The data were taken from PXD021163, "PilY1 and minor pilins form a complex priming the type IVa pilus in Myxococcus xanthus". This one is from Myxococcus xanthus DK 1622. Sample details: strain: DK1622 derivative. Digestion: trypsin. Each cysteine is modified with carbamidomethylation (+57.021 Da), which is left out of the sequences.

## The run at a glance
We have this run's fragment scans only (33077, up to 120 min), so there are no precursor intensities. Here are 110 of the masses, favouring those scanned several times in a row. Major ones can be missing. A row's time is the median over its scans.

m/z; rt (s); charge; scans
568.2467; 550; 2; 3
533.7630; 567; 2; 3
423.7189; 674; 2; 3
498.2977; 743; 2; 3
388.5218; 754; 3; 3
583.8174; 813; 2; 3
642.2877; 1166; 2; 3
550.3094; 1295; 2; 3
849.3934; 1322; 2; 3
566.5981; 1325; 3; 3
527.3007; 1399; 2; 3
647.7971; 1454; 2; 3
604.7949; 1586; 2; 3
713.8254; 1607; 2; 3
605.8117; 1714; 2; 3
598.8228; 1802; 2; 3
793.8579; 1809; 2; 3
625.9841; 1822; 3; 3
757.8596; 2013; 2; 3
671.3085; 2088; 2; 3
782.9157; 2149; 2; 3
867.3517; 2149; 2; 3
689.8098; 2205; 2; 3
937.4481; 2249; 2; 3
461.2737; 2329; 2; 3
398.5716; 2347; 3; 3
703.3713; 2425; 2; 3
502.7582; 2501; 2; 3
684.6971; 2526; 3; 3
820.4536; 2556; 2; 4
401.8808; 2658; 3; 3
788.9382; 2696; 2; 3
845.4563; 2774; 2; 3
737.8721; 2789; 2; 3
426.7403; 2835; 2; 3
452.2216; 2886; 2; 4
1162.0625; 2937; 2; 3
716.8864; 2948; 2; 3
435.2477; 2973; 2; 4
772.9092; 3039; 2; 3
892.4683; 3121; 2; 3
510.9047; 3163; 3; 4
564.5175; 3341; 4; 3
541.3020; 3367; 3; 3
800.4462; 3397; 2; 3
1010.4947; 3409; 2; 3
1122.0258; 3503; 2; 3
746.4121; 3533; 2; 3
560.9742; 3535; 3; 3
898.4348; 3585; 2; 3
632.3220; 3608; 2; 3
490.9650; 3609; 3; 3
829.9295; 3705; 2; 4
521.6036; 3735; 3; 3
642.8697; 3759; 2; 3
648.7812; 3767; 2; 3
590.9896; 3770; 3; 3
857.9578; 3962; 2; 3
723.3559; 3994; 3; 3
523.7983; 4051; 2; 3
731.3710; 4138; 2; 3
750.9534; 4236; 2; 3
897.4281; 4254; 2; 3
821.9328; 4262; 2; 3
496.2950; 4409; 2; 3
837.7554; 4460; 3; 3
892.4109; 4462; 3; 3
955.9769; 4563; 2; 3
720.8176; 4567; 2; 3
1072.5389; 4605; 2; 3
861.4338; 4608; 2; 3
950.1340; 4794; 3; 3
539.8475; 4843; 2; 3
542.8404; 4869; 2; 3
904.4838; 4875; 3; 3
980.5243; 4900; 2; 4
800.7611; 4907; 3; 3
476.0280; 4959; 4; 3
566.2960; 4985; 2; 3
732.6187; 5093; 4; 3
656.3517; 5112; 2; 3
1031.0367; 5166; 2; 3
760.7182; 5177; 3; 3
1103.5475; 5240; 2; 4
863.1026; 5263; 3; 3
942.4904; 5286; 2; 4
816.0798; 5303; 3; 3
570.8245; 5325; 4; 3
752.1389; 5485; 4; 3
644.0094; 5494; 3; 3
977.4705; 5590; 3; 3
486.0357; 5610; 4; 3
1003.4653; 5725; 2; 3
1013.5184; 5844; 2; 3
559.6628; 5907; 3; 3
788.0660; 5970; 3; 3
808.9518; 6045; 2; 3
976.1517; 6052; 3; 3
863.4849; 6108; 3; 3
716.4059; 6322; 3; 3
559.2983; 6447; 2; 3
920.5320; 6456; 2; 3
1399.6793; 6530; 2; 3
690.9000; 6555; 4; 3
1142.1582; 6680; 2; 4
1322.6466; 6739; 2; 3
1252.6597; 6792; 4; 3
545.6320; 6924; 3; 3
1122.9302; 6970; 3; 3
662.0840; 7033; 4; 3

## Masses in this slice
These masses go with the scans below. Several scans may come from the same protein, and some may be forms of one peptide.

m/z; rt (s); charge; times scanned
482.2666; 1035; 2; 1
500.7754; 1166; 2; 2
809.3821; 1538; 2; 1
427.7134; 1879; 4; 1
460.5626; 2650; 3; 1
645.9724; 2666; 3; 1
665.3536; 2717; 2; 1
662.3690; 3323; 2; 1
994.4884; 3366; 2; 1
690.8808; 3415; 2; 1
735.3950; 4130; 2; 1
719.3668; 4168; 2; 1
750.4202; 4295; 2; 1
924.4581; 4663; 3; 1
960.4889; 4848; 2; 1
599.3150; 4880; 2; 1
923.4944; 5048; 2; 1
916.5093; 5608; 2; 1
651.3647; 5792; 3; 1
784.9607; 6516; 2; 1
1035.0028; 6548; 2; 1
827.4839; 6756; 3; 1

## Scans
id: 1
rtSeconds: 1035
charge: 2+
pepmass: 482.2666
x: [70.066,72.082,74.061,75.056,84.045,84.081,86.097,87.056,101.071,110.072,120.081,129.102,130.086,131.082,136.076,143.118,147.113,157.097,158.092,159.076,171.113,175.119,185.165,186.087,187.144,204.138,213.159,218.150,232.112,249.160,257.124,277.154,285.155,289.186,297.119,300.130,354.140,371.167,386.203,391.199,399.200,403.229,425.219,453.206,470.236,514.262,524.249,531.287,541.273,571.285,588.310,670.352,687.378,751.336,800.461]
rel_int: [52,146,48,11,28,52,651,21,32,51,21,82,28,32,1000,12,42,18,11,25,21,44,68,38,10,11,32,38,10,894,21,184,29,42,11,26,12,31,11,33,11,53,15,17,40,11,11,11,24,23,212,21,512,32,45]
Peak labels: 147.113 y(1); 218.150 y(2); 289.186 y(3); 403.229 y(4); 531.287 y(5); 588.310 y(6); 687.378 y(7); 800.461 y(8); 277.154 b(2); 129.102 y(1)-H2O; 130.086 y(1)-NH3; 386.203 y(4)-NH3; 514.262 y(5)-NH3; 571.285 y(6)-NH3; 670.352 y(7)-NH3; 249.160 a(2); 157.097 int VG; 158.092 int GQ-CO; 185.165 int IV-CO; 186.087 int GQ; 213.159 int IV; 257.124 int NAA; 285.155 int VGQ; 300.130 int GQN; 371.167 int GQNA; 399.200 int VGQN; 72.082 Imm-V; 84.045 Imm-Q-NH3; 84.081 Imm-K-NH3; 86.097 Imm-L/I; 87.056 Imm-N; 101.071 Imm-Q; 136.076 Imm-Y
Rank 1: YIVGQNAAK
Confidence: 99%
From: ATP-dependent protease ATPase subunit HslU (hslU, Q1D801)

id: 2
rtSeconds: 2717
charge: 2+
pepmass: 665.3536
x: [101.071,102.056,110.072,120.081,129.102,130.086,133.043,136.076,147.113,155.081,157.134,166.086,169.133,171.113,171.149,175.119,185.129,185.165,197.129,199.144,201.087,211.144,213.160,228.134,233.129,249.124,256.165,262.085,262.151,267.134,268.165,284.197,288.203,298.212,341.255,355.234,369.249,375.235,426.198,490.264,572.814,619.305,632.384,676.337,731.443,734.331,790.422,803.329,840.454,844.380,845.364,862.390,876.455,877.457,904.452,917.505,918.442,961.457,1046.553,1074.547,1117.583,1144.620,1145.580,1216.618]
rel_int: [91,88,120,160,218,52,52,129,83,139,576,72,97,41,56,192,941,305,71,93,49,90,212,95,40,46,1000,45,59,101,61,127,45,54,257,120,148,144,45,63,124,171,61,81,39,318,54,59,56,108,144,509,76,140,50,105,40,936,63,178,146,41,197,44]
Peak labels: 175.119 y(1); 262.151 y(2); 375.235 y(3); 490.264 y(4); 619.305 y(5); 734.331 y(6); 862.390 y(7); 961.457 y(8); 1074.547 y(9); 1145.580 y(10); 1216.618 y(11); 185.129 b(2); 256.165 b(3); 369.249 b(4); 840.454 b(8); 844.380 y(7)-H2O; 845.364 y(7)-NH3; 157.134 a(2); 341.255 a(4); 185.165 int IV-CO; 213.160 int IV; 228.134 int VQ; 284.197 int AIV; 355.234 int AAIV; 101.071 Imm-Q; 102.056 Imm-E
Rank 1: LAAIVQDEDLSR
Confidence: 99%
From: ATP-dependent protease ATPase subunit HslU (hslU, Q1D801)

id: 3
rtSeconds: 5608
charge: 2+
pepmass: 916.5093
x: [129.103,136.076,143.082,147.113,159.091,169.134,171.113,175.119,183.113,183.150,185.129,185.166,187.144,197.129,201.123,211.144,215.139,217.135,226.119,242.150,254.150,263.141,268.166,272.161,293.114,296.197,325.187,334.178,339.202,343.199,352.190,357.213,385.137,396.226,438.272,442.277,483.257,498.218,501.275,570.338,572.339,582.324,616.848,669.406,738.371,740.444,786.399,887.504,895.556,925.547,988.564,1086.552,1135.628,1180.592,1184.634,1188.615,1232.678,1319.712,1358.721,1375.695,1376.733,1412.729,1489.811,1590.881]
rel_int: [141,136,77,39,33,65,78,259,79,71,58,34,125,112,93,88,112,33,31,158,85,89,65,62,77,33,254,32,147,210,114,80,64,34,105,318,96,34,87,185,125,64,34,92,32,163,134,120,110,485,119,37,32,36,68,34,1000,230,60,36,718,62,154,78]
Peak labels: 175.119 y(1); 442.277 y(4); 570.338 y(5); 669.406 y(6); 740.444 y(7); 887.504 y(8); 988.564 y(9); 1135.628 y(10); 1232.678 y(11); 616.848 y(11)++; 1319.712 y(12); 1376.733 y(13); 1489.811 y(14); 1590.881 y(15); 143.082 b(2); 242.150 b(3); 343.199 b(4); 1358.721 y(13)-H2O; 325.187 b(4)-H2O; 438.272 b(5)-H2O; 582.324 b(7)-H2O; 171.113 int AV; 183.113 int VT-H2O; 187.144 int TL-CO; 197.129 int TL-H2O; 201.123 int VT; 215.139 int TL; 226.119 int QP; 254.150 int AVT-H2O; 268.166 int PGL; 272.161 int AVT; 396.226 int AVQP
Rank 1: AAVTLGSPFTFAVQPGLR
Confidence: 99%
From: Hydrolase, alpha/beta fold family (MXAN_0470, Q1DF33)

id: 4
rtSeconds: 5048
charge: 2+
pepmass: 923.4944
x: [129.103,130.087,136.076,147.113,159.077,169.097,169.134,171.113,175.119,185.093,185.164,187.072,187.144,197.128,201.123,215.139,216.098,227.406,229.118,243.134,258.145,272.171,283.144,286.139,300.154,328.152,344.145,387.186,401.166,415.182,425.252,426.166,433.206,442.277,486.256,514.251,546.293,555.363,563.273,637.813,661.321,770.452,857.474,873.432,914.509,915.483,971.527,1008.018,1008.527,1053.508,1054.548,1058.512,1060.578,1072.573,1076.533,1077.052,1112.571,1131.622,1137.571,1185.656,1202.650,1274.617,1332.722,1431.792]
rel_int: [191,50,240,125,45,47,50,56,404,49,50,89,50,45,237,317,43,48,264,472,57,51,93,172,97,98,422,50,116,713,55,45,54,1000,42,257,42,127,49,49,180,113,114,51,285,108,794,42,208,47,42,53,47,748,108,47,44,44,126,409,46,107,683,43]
Peak labels: 175.119 y(1); 442.277 y(4); 555.363 y(5); 770.452 y(7); 857.474 y(8); 914.509 y(9); 971.527 y(10); 1072.573 y(11); 1185.656 y(12); 1332.722 y(13); 1431.792 y(14); 229.118 b(2); 344.145 b(3); 415.182 b(4); 514.251 b(5); 661.321 b(6); 1076.533 b(11); 425.252 y(4)-NH3; 1058.512 b(11)-H2O; 201.123 a(2); 387.186 a(4); 486.256 a(5); 159.077 int TG; 169.097 int PA; 171.113 int AV; 187.072 int DA; 187.144 int LT-CO; 197.128 int LT-H2O; 215.139 int LT; 216.098 int SQ; 286.139 int DAV; 300.154 int IDA; 433.206 int DAVF
Rank 1: DIDAVFLTGGSSQIPAVR
Confidence: 90%
From: Heat shock protein, Hsp70 family (MXAN_0858, Q1DE04)

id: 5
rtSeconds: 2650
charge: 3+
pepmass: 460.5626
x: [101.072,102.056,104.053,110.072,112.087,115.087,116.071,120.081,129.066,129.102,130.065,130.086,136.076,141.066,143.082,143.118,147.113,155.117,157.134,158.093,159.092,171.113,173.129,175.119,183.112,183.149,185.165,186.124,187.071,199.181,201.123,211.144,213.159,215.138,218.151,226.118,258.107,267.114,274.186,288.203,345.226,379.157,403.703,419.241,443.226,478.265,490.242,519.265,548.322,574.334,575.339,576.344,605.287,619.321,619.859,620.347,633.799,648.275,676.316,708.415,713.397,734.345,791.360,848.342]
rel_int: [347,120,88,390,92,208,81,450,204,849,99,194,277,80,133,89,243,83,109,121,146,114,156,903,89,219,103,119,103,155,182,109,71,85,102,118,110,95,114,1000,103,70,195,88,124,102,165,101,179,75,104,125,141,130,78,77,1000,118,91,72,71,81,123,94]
Peak labels: 175.119 y(1); 419.241 y(3); 619.321 y(5); 734.345 y(6); 519.265 y(8)++; 605.287 y(10)++; 633.799 y(11)++; 171.113 b(2); 158.093 y(1)-NH3; 143.118 a(2); 490.242 int RFDA; 102.056 Imm-E; 104.053 Imm-M; 112.087 Imm-R-NH3; 120.081 Imm-F
Rank 1: IGGDRFDAEIMR
Confidence: 99%
From: Heat shock protein, Hsp70 family (MXAN_0858, Q1DE04)

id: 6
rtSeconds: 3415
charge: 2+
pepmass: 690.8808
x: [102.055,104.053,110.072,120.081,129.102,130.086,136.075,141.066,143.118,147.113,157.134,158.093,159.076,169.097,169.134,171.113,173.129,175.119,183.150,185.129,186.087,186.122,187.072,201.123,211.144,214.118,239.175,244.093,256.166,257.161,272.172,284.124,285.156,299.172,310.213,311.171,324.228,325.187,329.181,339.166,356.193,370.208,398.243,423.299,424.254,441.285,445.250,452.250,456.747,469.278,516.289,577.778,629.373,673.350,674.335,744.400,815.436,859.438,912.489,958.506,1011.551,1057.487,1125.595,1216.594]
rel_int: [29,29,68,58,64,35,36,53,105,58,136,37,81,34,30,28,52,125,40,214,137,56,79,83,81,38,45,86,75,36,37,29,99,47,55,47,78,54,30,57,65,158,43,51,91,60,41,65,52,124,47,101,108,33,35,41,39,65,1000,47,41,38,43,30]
Peak labels: 175.119 y(1); 445.250 y(5); 516.289 y(6); 629.373 y(7); 744.400 y(8); 815.436 y(9); 912.489 y(10); 456.747 y(10)++; 1011.551 y(11); 1125.595 y(12); 185.129 b(2); 256.166 b(3); 370.208 b(4); 469.278 b(5); 158.093 y(1)-NH3; 452.250 b(5)-NH3; 157.134 a(2); 441.285 a(5); 159.076 int AD-CO; 169.097 int PA; 186.087 int AN; 186.122 int NV-CO; 187.072 int AD; 214.118 int NV; 284.124 int PAD; 285.156 int ANV; 299.172 int LAN; 311.171 int NVP; 398.243 int LANV
Rank 1: ALANVPADIAGGVGR
Confidence: 99%
From: Hydrolase, alpha/beta fold family (MXAN_0470, Q1DF33)

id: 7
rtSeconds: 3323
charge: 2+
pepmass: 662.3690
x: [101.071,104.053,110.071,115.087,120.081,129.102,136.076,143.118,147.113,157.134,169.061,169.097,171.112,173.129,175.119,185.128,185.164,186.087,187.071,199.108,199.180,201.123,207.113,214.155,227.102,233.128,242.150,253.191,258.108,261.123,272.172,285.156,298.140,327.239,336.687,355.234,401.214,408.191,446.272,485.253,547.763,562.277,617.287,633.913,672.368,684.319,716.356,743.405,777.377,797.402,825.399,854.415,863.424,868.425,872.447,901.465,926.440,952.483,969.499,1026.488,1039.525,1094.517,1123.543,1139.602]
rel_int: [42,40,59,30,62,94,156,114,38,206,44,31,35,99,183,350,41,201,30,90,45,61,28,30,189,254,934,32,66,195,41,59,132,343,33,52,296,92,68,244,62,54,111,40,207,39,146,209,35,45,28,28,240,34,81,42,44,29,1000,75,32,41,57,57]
Peak labels: 175.119 y(1); 446.272 y(4); 672.368 y(6); 336.687 y(6)++; 743.405 y(7); 872.447 y(8); 969.499 y(9); 485.253 y(9)++; 1139.602 y(11); 185.128 b(2); 242.150 b(3); 355.234 b(4); 157.134 a(2); 214.155 a(3); 327.239 a(4); 143.118 int GL-CO; 169.061 int EG-H2O; 169.097 int AP; 171.112 int GL; 187.071 int EG; 199.108 int PE-CO; 227.102 int PE; 298.140 int PEA
Rank 1: LAGLPEAPEGTLR
Confidence: 99%
From: Glycosyl transferase, group 1 (MXAN_1031, Q1DDI1)

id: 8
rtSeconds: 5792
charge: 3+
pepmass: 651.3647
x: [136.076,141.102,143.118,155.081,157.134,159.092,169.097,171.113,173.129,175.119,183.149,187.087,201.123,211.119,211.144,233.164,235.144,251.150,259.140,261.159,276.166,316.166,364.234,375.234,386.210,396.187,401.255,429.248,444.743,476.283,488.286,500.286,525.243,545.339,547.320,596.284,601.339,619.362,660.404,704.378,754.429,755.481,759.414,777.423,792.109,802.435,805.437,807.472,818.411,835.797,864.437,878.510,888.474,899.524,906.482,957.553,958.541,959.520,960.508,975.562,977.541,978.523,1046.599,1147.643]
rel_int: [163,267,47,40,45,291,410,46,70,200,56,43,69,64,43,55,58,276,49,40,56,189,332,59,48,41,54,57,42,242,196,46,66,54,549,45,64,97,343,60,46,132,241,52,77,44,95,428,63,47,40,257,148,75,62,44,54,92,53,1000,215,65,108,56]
Peak labels: 175.119 y(1); 276.166 y(2); 375.234 y(3); 476.283 y(4); 547.320 y(5); 660.404 y(6); 807.472 y(7); 878.510 y(8); 975.562 y(9); 488.286 y(9)++; 1046.599 y(10); 1147.643 y(11); 251.150 b(2); 364.234 b(3); 619.362 b(6); 805.437 b(7); 906.482 b(8); 259.140 y(2)-NH3; 957.553 y(9)-H2O; 958.541 y(9)-NH3; 888.474 b(8)-H2O; 444.743 b(8)-H2O++; 141.102 int AP-CO; 155.081 int PG; 169.097 int AP; 173.129 int TV-CO; 183.149 int LP-CO; 201.123 int TV; 211.144 int LP; 233.164 int FL-CO; 261.159 int FL; 316.166 int PAF; 429.248 int PAFL; 500.286 int PAFLA; 601.339 int PAFLAT; 159.092 Imm-W
Rank 1: LHLPGTWTAPAFLATVTR
Confidence: 99%
From: ABC transporter, ATP-binding protein (MXAN_4102, Q1D4Z3)

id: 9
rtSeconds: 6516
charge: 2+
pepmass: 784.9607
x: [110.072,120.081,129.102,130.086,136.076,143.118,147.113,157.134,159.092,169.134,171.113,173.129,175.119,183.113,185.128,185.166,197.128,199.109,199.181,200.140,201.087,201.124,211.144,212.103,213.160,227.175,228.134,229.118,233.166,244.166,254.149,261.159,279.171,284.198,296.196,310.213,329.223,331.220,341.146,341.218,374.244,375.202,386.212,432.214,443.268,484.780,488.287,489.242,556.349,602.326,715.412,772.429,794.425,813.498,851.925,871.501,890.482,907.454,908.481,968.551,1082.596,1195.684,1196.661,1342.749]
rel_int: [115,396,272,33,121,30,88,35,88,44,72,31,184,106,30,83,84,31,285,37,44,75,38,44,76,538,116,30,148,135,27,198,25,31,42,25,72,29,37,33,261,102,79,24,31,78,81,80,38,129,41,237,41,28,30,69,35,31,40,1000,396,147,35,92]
Peak labels: 175.119 y(1); 375.202 y(3); 489.242 y(5); 602.326 y(6); 715.412 y(7); 772.429 y(8); 871.501 y(9); 968.551 y(10); 484.780 y(10)++; 1082.596 y(11); 1195.684 y(12); 1342.749 y(13); 227.175 b(2); 374.244 b(3); 199.181 a(2); 143.118 int GI-CO; 169.134 int PV-CO; 171.113 int GI; 197.128 int PV; 200.140 int LN-CO; 201.087 int AE; 212.103 int NP; 228.134 int LN; 233.166 int LF-CO; 254.149 int PVG; 261.159 int LF; 284.198 int GIL; 341.218 int GILG; 488.287 int LFLN; 120.081 Imm-F
Rank 1: ILFLNPVGILGGAER
Confidence: 80%
Next best: LLFLNPVGILGGAER (prob. 20%)
The I/L forms fit the peaks equally well.
From: Glycosyl transferase, group 1 (MXAN_1031, Q1DDI1)

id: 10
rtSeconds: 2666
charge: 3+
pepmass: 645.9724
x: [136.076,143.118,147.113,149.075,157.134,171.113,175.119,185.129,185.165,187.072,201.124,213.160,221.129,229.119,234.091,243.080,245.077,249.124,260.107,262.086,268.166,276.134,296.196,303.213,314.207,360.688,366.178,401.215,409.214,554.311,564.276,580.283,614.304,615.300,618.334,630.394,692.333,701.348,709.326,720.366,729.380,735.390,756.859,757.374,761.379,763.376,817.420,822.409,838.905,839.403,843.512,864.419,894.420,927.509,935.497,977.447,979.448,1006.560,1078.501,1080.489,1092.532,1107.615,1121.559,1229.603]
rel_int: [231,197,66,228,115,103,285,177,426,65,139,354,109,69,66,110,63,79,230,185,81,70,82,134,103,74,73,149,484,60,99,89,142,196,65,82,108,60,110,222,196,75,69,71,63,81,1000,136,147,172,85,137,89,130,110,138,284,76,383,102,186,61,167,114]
Peak labels: 175.119 y(1); 401.215 y(3); 564.276 y(4); 692.333 y(5); 763.376 y(6); 864.419 y(7); 979.448 y(8); 1092.532 y(9); 1229.603 y(10); 615.300 y(10)++; 701.348 y(12)++; 838.905 y(14)++; 260.107 b(2); 756.859 y(13)-NH3++; 894.420 y(15)-NH3++; 243.080 b(2)-NH3; 366.178 int HID; 136.076 Imm-Y; 839.403 y(14)++ isotope
Rank 1: MQFQTAHIDTAQYPER
Confidence: 99%
From: Methyltransferase domain-containing protein (MXAN_6020, Q1CZL8)
Looks chimeric with: LVTCPPAEFTR [z=2] - 213.160 b(2); 314.207 b(3); 720.366 y(6); 817.420 y(7); 977.447 y(8); 1078.501 y(9)

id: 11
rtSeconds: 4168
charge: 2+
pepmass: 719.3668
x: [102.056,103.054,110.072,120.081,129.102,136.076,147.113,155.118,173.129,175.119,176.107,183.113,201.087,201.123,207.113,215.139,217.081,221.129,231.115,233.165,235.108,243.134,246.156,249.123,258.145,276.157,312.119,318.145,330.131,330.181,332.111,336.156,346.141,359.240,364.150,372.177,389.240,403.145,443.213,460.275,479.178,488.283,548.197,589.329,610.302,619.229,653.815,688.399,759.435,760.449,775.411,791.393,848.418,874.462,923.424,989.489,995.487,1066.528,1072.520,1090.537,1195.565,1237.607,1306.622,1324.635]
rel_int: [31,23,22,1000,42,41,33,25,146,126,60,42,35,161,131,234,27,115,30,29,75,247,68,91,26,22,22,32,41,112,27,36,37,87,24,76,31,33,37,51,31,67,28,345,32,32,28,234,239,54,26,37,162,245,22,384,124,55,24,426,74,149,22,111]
Peak labels: 175.119 y(1); 246.156 y(2); 359.240 y(3); 488.283 y(4); 589.329 y(5); 688.399 y(6); 759.435 y(7); 874.462 y(8); 989.489 y(9); 1090.537 y(10); 1237.607 y(11); 1324.635 y(12); 201.123 b(2); 1072.520 y(10)-H2O; 610.302 y(11)-H2O++; 1306.622 y(12)-H2O; 653.815 y(12)-H2O++; 183.113 b(2)-H2O; 330.181 b(3)-H2O; 173.129 a(2); 207.113 int SF-CO; 217.081 int TD; 221.129 int FT-CO; 235.108 int SF; 249.123 int FT; 318.145 int SFT-H2O; 332.111 int TDD; 336.156 int SFT; 346.141 int FTD-H2O; 364.150 int FTD; 403.145 int TDDA; 479.178 int FTDD; 102.056 Imm-E; 120.081 Imm-F
Rank 1: LSFTDDAVTELAR
Confidence: 99%
From: ATP-dependent protease ATPase subunit HslU (hslU, Q1D801)
Looks chimeric with: LEEAFGAMEALEK [z=2] - 147.113 y(1); 243.134 b(2); 276.157 y(2); 372.177 b(3); 389.240 y(3); 443.213 b(4); 460.275 y(4); 791.393 y(7); 848.418 y(8); 995.487 y(9); 1066.528 y(10); 1195.565 y(11)

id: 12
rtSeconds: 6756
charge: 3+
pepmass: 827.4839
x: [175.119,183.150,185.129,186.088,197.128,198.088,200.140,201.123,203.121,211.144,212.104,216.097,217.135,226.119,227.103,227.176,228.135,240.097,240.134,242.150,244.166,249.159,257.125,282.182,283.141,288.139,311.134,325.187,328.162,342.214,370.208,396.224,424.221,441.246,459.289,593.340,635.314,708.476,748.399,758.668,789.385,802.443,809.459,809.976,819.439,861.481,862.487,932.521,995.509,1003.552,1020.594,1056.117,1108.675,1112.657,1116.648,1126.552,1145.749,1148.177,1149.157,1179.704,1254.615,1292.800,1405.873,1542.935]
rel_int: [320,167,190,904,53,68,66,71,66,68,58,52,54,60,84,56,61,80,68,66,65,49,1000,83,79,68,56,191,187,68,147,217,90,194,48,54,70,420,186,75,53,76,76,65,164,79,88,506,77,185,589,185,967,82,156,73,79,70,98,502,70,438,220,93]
Peak labels: 175.119 y(1); 1108.675 y(10); 1179.704 y(11); 1292.800 y(12); 1405.873 y(13); 1542.935 y(14); 1020.594 y(19)++; 1056.117 y(20)++; 1112.657 y(21)++; 1148.177 y(22)++; 186.088 b(2); 257.125 b(3); 370.208 b(4); 441.246 b(5); 240.097 b(3)-NH3; 424.221 b(5)-NH3; 342.214 a(4); 183.150 int LP-CO; 185.129 int AL; 201.123 int LS; 211.144 int LP; 227.103 int PE; 227.176 int LL; 240.134 int APA; 282.182 int LAP; 635.314 int PELSAH
Rank 1: GQALAPELSAHLLAPALPLTELVR
Confidence: 90%
From: histidine kinase (MXAN_4444, Q1D408)

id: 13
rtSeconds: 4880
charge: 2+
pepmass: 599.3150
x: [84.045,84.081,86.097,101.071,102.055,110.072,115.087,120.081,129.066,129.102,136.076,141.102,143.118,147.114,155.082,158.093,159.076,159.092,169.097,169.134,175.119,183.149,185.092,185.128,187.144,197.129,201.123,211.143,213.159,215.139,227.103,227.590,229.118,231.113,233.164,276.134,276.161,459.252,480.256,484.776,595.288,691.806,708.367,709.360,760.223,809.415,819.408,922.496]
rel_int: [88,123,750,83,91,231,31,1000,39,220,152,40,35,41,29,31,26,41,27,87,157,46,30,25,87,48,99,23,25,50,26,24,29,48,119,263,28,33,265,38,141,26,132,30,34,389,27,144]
Peak labels: 175.119 y(1); 480.256 y(4); 595.288 y(5); 708.367 y(6); 809.415 y(7); 922.496 y(8); 129.066 b(2); 276.134 b(3); 158.093 y(1)-NH3; 101.071 a(2); 159.076 int GT; 187.144 int LT-CO; 197.129 int LT-H2O; 201.123 int LD-CO; 215.139 int LT; 229.118 int LD; 86.097 Imm-L/I; 120.081 Imm-F
Rank 1: GAFLTLDFGTR
Confidence: 99%
From: DUF4178 domain-containing protein (MXAN_1181, Q1DD33)

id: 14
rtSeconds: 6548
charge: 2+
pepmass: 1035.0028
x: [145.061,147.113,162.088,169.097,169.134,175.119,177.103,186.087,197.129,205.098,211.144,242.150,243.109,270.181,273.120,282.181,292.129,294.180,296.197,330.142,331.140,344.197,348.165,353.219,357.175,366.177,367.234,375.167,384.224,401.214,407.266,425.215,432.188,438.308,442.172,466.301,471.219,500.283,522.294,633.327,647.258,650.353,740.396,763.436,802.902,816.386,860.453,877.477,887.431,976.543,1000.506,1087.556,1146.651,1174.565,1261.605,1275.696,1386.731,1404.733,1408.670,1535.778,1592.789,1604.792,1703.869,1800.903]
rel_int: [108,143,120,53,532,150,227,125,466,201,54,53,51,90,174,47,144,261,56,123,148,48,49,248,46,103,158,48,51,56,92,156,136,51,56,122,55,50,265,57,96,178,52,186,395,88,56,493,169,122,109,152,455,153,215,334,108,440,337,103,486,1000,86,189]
Peak labels: 147.113 y(1); 294.180 y(2); 407.266 y(3); 522.294 y(4); 650.353 y(5); 763.436 y(6); 877.477 y(7); 976.543 y(8); 1146.651 y(10); 1275.696 y(11); 1404.733 y(12); 1535.778 y(13); 1592.789 y(14); 205.098 b(2); 292.129 b(3); 633.327 y(5)-NH3; 860.453 y(7)-NH3; 1386.731 y(12)-H2O; 331.140 b(4)-H2O; 647.258 b(7)-H2O; 177.103 a(2); 145.061 int SG; 186.087 int GQ; 242.150 int LQ; 243.109 int GQG; 273.120 int SGQ; 330.142 int SGQG; 357.175 int LQD; 384.224 int IGVN; 471.219 int NLQD
Rank 1: GFSGQGMEEIGVNLQDLFK
Confidence: 99%
From: ATP-dependent protease ATPase subunit HslU (hslU, Q1D801)
Looks chimeric with: VGIPVPVFSSSLAYLDSYR [z=2] - 175.119 y(1); 270.181 b(3); 367.234 b(4); 425.215 y(3); 466.301 b(5); 816.386 y(6); 887.431 y(7); 1000.506 y(8); 1261.605 y(11); 1408.670 y(12); 1604.792 y(14); 1703.869 y(15)

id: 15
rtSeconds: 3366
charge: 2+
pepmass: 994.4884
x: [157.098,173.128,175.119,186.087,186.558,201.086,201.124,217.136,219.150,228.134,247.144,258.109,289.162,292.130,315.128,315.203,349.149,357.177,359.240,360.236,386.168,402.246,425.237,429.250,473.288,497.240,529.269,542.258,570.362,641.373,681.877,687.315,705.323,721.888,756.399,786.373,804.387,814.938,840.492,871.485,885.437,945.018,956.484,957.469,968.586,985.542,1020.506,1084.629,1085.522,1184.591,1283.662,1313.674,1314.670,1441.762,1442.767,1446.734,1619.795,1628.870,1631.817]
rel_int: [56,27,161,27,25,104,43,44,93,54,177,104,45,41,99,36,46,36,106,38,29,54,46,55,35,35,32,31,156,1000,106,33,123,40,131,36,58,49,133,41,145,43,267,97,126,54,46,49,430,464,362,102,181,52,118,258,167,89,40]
Peak labels: 175.119 y(1); 289.162 y(2); 402.246 y(3); 473.288 y(4); 641.373 y(6); 756.399 y(7); 885.437 y(8); 956.484 y(9); 1085.522 y(10); 1184.591 y(11); 1283.662 y(12); 1446.734 y(13); 1631.817 y(15); 157.098 b(2); 228.134 b(3); 357.177 b(4); 542.258 b(6); 705.323 b(7); 804.387 b(8); 957.469 y(18)-NH3++; 687.315 b(7)-H2O; 786.373 b(8)-H2O; 186.087 int GQ; 201.086 int AE; 258.109 int AEG; 292.130 int QY; 315.128 int EGQ; 349.149 int GQY; 386.168 int AEGQ
Rank 1: GVAEGQYVVEAEDPAALNR
Confidence: 99%
From: ABC transporter, ATP-binding protein (MXAN_4102, Q1D4Z3)

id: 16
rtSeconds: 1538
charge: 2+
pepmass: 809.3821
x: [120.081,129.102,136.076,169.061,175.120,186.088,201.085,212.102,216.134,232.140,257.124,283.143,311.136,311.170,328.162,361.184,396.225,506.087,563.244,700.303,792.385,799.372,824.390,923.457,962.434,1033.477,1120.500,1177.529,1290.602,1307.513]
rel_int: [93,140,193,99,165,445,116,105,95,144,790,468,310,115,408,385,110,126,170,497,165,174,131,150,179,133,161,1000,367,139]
Peak labels: 175.120 y(1); 232.140 y(2); 361.184 y(3); 563.244 y(5); 700.303 y(6); 799.372 y(7); 962.434 y(8); 1033.477 y(9); 1120.500 y(10); 1177.529 y(11); 1290.602 y(12); 186.088 b(2); 257.124 b(3); 328.162 b(4); 169.061 b(2)-NH3; 311.136 b(4)-NH3; 136.076 Imm-Y
Rank 1: GQAALGSAYVHSDEGR
Confidence: 99%
From: histidine kinase (MXAN_4444, Q1D408)

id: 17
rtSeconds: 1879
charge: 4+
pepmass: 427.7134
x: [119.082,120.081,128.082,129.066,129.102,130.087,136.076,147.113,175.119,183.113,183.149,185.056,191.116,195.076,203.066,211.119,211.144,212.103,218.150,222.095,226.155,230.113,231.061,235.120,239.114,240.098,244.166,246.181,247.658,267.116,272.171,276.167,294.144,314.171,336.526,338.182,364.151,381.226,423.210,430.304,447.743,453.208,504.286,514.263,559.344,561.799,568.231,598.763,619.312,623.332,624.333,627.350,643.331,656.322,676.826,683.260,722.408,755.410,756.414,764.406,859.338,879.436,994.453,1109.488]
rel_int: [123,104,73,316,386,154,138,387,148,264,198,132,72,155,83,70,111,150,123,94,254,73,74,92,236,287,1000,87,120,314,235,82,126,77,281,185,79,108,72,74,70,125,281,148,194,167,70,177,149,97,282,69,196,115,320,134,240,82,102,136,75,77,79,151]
Peak labels: 147.113 y(1); 244.166 y(2); 381.226 y(3); 191.116 y(3)++; 247.658 y(4)++; 447.743 y(7)++; 504.286 y(8)++; 336.526 y(8)+++; 561.799 y(9)++; 619.312 y(10)++; 676.826 y(11)++; 129.102 y(1)-H2O; 130.087 y(1)-NH3; 226.155 y(2)-H2O; 239.114 b(2)-H2O; 240.098 b(2)-NH3; 338.182 b(3)-H2O; 453.208 b(4)-H2O; 568.231 b(5)-H2O; 683.260 b(6)-H2O; 598.763 b(10)-H2O++; 423.210 p-H2O++++; 203.066 int DD-CO; 231.061 int DD; 235.120 int HP; 514.263 int LRDE
Rank 1: QQVDDDLRDEIHPK
Confidence: 99%
From: ATP-dependent protease ATPase subunit HslU (hslU, Q1D801)

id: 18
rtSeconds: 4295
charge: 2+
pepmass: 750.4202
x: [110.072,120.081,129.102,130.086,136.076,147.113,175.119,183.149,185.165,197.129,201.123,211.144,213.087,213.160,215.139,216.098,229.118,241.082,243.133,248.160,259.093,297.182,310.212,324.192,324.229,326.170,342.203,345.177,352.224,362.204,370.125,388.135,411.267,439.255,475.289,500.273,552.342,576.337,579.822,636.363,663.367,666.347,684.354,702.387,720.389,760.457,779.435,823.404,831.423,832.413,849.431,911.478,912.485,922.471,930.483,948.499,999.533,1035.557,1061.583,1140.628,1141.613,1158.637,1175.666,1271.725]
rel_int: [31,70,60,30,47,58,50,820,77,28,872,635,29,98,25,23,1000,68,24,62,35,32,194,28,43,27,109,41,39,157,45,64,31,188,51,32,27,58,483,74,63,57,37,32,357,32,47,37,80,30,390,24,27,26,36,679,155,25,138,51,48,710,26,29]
Peak labels: 147.113 y(1); 248.160 y(2); 362.204 y(3); 475.289 y(4); 576.337 y(5); 663.367 y(6); 720.389 y(7); 849.431 y(8); 948.499 y(9); 1061.583 y(10); 1158.637 y(11); 579.822 y(11)++; 1271.725 y(12); 636.363 y(12)++; 229.118 b(2); 342.203 b(3); 439.255 b(4); 552.342 b(5); 129.102 y(1)-H2O; 130.086 y(1)-NH3; 345.177 y(3)-NH3; 831.423 y(8)-H2O; 832.413 y(8)-NH3; 930.483 y(9)-H2O; 1140.628 y(11)-H2O; 1141.613 y(11)-NH3; 324.192 b(3)-H2O; 201.123 a(2); 183.149 int LP-CO; 185.165 int IV-CO; 197.129 int TI-H2O; 211.144 int LP; 213.160 int IV; 215.139 int TI; 216.098 int NT; 310.212 int PIV; 324.229 int ILP
Rank 1: DILPIVEGSTINTK
Confidence: 99%
From: ATP-dependent protease ATPase subunit HslU (hslU, Q1D801)

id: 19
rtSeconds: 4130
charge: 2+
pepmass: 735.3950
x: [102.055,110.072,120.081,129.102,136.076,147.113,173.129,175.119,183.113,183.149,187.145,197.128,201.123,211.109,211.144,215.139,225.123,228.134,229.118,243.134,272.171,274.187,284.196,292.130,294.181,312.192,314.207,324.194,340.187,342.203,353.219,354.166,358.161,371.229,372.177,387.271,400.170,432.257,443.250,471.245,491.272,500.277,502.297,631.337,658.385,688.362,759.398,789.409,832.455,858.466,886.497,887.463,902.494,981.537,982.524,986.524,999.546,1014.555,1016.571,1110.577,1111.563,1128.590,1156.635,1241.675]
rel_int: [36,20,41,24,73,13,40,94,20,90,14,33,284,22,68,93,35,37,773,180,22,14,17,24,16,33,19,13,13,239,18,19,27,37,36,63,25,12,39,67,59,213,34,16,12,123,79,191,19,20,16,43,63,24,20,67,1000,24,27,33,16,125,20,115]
Peak labels: 175.119 y(1); 274.187 y(2); 387.271 y(3); 502.297 y(4); 631.337 y(5); 688.362 y(6); 789.409 y(7); 902.494 y(8); 999.546 y(9); 500.277 y(9)++; 1128.590 y(10); 1241.675 y(11); 229.118 b(2); 342.203 b(3); 471.245 b(4); 981.537 y(9)-H2O; 982.524 y(9)-NH3; 491.272 y(9)-H2O++; 1110.577 y(10)-H2O; 1111.563 y(10)-NH3; 211.109 b(2)-H2O; 324.194 b(3)-H2O; 201.123 a(2); 314.207 a(3); 443.250 a(4); 183.149 int PL-CO; 187.145 int LT-CO; 197.128 int LT-H2O; 211.144 int PL; 215.139 int LT; 225.123 int EL-H2O; 243.134 int EL; 294.181 int PLT-H2O; 312.192 int PLT; 340.187 int LEP; 354.166 int ELE-H2O; 358.161 int EDL; 372.177 int ELE; 102.055 Imm-E
Rank 1: VELEPLTGEDLVR
Confidence: 99%
From: ATP-dependent protease ATPase subunit HslU (hslU, Q1D801)

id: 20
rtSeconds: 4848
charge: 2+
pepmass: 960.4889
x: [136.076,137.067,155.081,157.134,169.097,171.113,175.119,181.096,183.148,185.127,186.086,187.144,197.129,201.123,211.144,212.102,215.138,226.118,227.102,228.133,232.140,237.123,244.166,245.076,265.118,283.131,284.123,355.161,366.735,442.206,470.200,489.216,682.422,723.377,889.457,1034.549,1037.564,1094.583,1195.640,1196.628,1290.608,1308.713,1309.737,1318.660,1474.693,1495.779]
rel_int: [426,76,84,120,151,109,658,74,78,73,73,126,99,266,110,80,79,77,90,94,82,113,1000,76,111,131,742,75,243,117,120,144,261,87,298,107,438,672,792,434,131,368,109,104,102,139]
Peak labels: 175.119 y(1); 682.422 y(6); 1037.564 y(9); 1094.583 y(10); 1195.640 y(11); 1308.713 y(12); 889.457 y(16)++; 226.118 int APG; 284.123 int PGE; 355.161 int APGE; 470.200 int PGEW
Rank 1: AAPGEWLTGPEEPSPLLR
Confidence: 90%
From: Uncharacterized protein (MXAN_2346, Q1D9V7)

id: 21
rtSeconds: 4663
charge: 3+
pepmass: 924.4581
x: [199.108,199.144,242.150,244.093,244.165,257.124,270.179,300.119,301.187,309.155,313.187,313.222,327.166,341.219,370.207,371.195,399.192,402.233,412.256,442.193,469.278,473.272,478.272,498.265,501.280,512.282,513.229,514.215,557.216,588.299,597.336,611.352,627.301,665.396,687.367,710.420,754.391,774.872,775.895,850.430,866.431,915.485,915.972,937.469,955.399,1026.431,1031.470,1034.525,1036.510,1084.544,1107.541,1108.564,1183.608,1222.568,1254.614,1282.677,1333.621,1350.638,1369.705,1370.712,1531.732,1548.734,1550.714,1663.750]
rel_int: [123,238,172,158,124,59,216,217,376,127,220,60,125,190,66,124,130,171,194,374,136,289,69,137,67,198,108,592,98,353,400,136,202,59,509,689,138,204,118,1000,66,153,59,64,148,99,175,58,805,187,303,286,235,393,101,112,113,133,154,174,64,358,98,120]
Peak labels: 244.165 y(2); 301.187 y(3); 402.233 y(4); 473.272 y(5); 588.299 y(6); 687.367 y(7); 850.430 y(8); 1036.510 y(9); 1107.541 y(10); 1222.568 y(11); 1350.638 y(12); 1548.734 y(14); 774.872 y(14)++; 1663.750 y(15); 1031.470 y(19)++; 199.144 b(2); 270.179 b(3); 341.219 b(4); 412.256 b(5); 469.278 b(6); 597.336 b(7); 710.420 b(8); 313.222 a(4); 199.108 int PT; 242.150 int QL; 244.093 int QD; 257.124 int AGQ; 300.119 int PSD; 309.155 int PTQ-H2O; 313.187 int VAAA; 327.166 int PTQ; 370.207 int AGQL; 442.193 int DPTQ; 513.229 int PTQDA; 514.215 int PSDVD
Rank 1: VVAAAGQLPSDVDPTQDAWYVDATGPK
Confidence: 99%
From: DUF4178 domain-containing protein (MXAN_1181, Q1DD33)

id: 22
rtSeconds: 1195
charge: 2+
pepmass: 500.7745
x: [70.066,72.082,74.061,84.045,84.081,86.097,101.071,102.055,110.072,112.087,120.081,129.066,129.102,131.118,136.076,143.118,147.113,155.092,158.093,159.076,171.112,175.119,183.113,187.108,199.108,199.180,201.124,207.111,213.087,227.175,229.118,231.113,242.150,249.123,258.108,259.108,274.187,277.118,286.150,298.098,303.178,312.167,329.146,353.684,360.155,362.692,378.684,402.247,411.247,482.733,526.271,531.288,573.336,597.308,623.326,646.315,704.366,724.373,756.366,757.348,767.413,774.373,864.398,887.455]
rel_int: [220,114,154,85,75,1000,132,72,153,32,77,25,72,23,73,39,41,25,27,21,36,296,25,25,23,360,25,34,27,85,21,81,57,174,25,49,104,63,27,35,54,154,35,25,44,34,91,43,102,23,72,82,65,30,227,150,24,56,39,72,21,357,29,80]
Peak labels: 175.119 y(1); 303.178 y(2); 402.247 y(3); 531.288 y(4); 646.315 y(5); 774.373 y(6); 887.455 y(7); 227.175 b(2); 158.093 y(1)-NH3; 286.150 y(2)-NH3; 756.366 y(6)-H2O; 757.348 y(6)-NH3; 378.684 y(6)-H2O++; 199.180 a(2); 201.124 int EV-CO; 229.118 int EV; 242.150 int LQ; 72.082 Imm-V; 84.045 Imm-E-H2O; 86.097 Imm-L/I; 101.071 Imm-Q; 102.055 Imm-E; 112.087 Imm-R-NH3
Rank 1: ILQDEVQR
Confidence: 99%
From: ABC transporter, ATP-binding protein (MXAN_4102, Q1D4Z3)
Looks chimeric with: EFTPDVHR [z=2] - 277.118 b(2); 411.247 y(3); 526.271 y(4); 623.326 y(5); 724.373 y(6)

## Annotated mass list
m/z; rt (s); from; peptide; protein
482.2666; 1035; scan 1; YIVGQNAAK; hslU
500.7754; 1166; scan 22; ILQDEVQR; ABC transporter, ATP-binding protein (Q1D4Z3)
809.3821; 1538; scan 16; GQAALGSAYVHSDEGR; histidine kinase (Q1D408)
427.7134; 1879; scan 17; QQVDDDLRDEIHPK; hslU
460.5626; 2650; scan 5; IGGDRFDAEIMR; Heat shock protein, Hsp70 family (Q1DE04)
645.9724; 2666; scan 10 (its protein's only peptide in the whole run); MQFQTAHIDTAQYPER; Methyltransferase domain-containing protein (Q1CZL8) (rests on one peptide)
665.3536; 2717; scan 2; LAAIVQDEDLSR; hslU
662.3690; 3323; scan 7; LAGLPEAPEGTLR; Glycosyl transferase, group 1 (Q1DDI1)
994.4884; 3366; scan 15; GVAEGQYVVEAEDPAALNR; ABC transporter, ATP-binding protein (Q1D4Z3)
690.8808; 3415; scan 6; ALANVPADIAGGVGR; Hydrolase, alpha/beta fold family (Q1DF33)
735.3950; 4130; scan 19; VELEPLTGEDLVR; hslU
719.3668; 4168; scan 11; LSFTDDAVTELAR; hslU
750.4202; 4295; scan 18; DILPIVEGSTINTK; hslU
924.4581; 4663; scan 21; VVAAAGQLPSDVDPTQDAWYVDATGPK; DUF4178 domain-containing protein (Q1DD33)
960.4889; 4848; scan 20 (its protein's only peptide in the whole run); AAPGEWLTGPEEPSPLLR; Uncharacterized protein (Q1D9V7) (rests on one peptide)
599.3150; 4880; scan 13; GAFLTLDFGTR; DUF4178 domain-containing protein (Q1DD33)
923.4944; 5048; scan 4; DIDAVFLTGGSSQIPAVR; Heat shock protein, Hsp70 family (Q1DE04)
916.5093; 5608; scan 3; AAVTLGSPFTFAVQPGLR; Hydrolase, alpha/beta fold family (Q1DF33)
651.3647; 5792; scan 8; LHLPGTWTAPAFLATVTR; ABC transporter, ATP-binding protein (Q1D4Z3)
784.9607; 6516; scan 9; ILFLNPVGILGGAER (I or L uncertain); Glycosyl transferase, group 1 (Q1DDI1)
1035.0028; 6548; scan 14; GFSGQGMEEIGVNLQDLFK; hslU
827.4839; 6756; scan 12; GQALAPELSAHLLAPALPLTELVR; histidine kinase (Q1D408)

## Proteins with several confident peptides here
- Scans 1, 2, 11, 14, 17, 18 and 19: 7 peptides of ATP-dependent protease ATPase subunit HslU (hslU, Q1D801). These scans cover residues 16-24, 38-51, 198-216, 296-309, 346-358, 382-394 and 445-456 of its 459 residues.
- Scans 3 and 6: 2 peptides of Hydrolase, alpha/beta fold family (MXAN_0470, Q1DF33). These scans cover residues 154-171 and 222-236 of its 339 residues.
- Scans 4 and 5: 2 peptides of Heat shock protein, Hsp70 family (MXAN_0858, Q1DE04). These scans cover residues 213-224 and 367-384 of its 418 residues.
- Scans 7 and 9: 2 peptides of Glycosyl transferase, group 1 (MXAN_1031, Q1DDI1). These scans cover residues 3-17 and 208-220 of its 411 residues.
- Scans 8, 15 and 22: 3 peptides of ABC transporter, ATP-binding protein (MXAN_4102, Q1D4Z3). These scans cover residues 93-110, 182-189 and 255-273 of its 307 residues.
- Scans 12 and 16: 2 peptides of histidine kinase (MXAN_4444, Q1D408). These scans cover residues 147-162 and 223-246 of its 615 residues.
- Scans 13 and 21: 2 peptides of DUF4178 domain-containing protein (MXAN_1181, Q1DD33). These scans cover residues 145-182 of its 631 residues.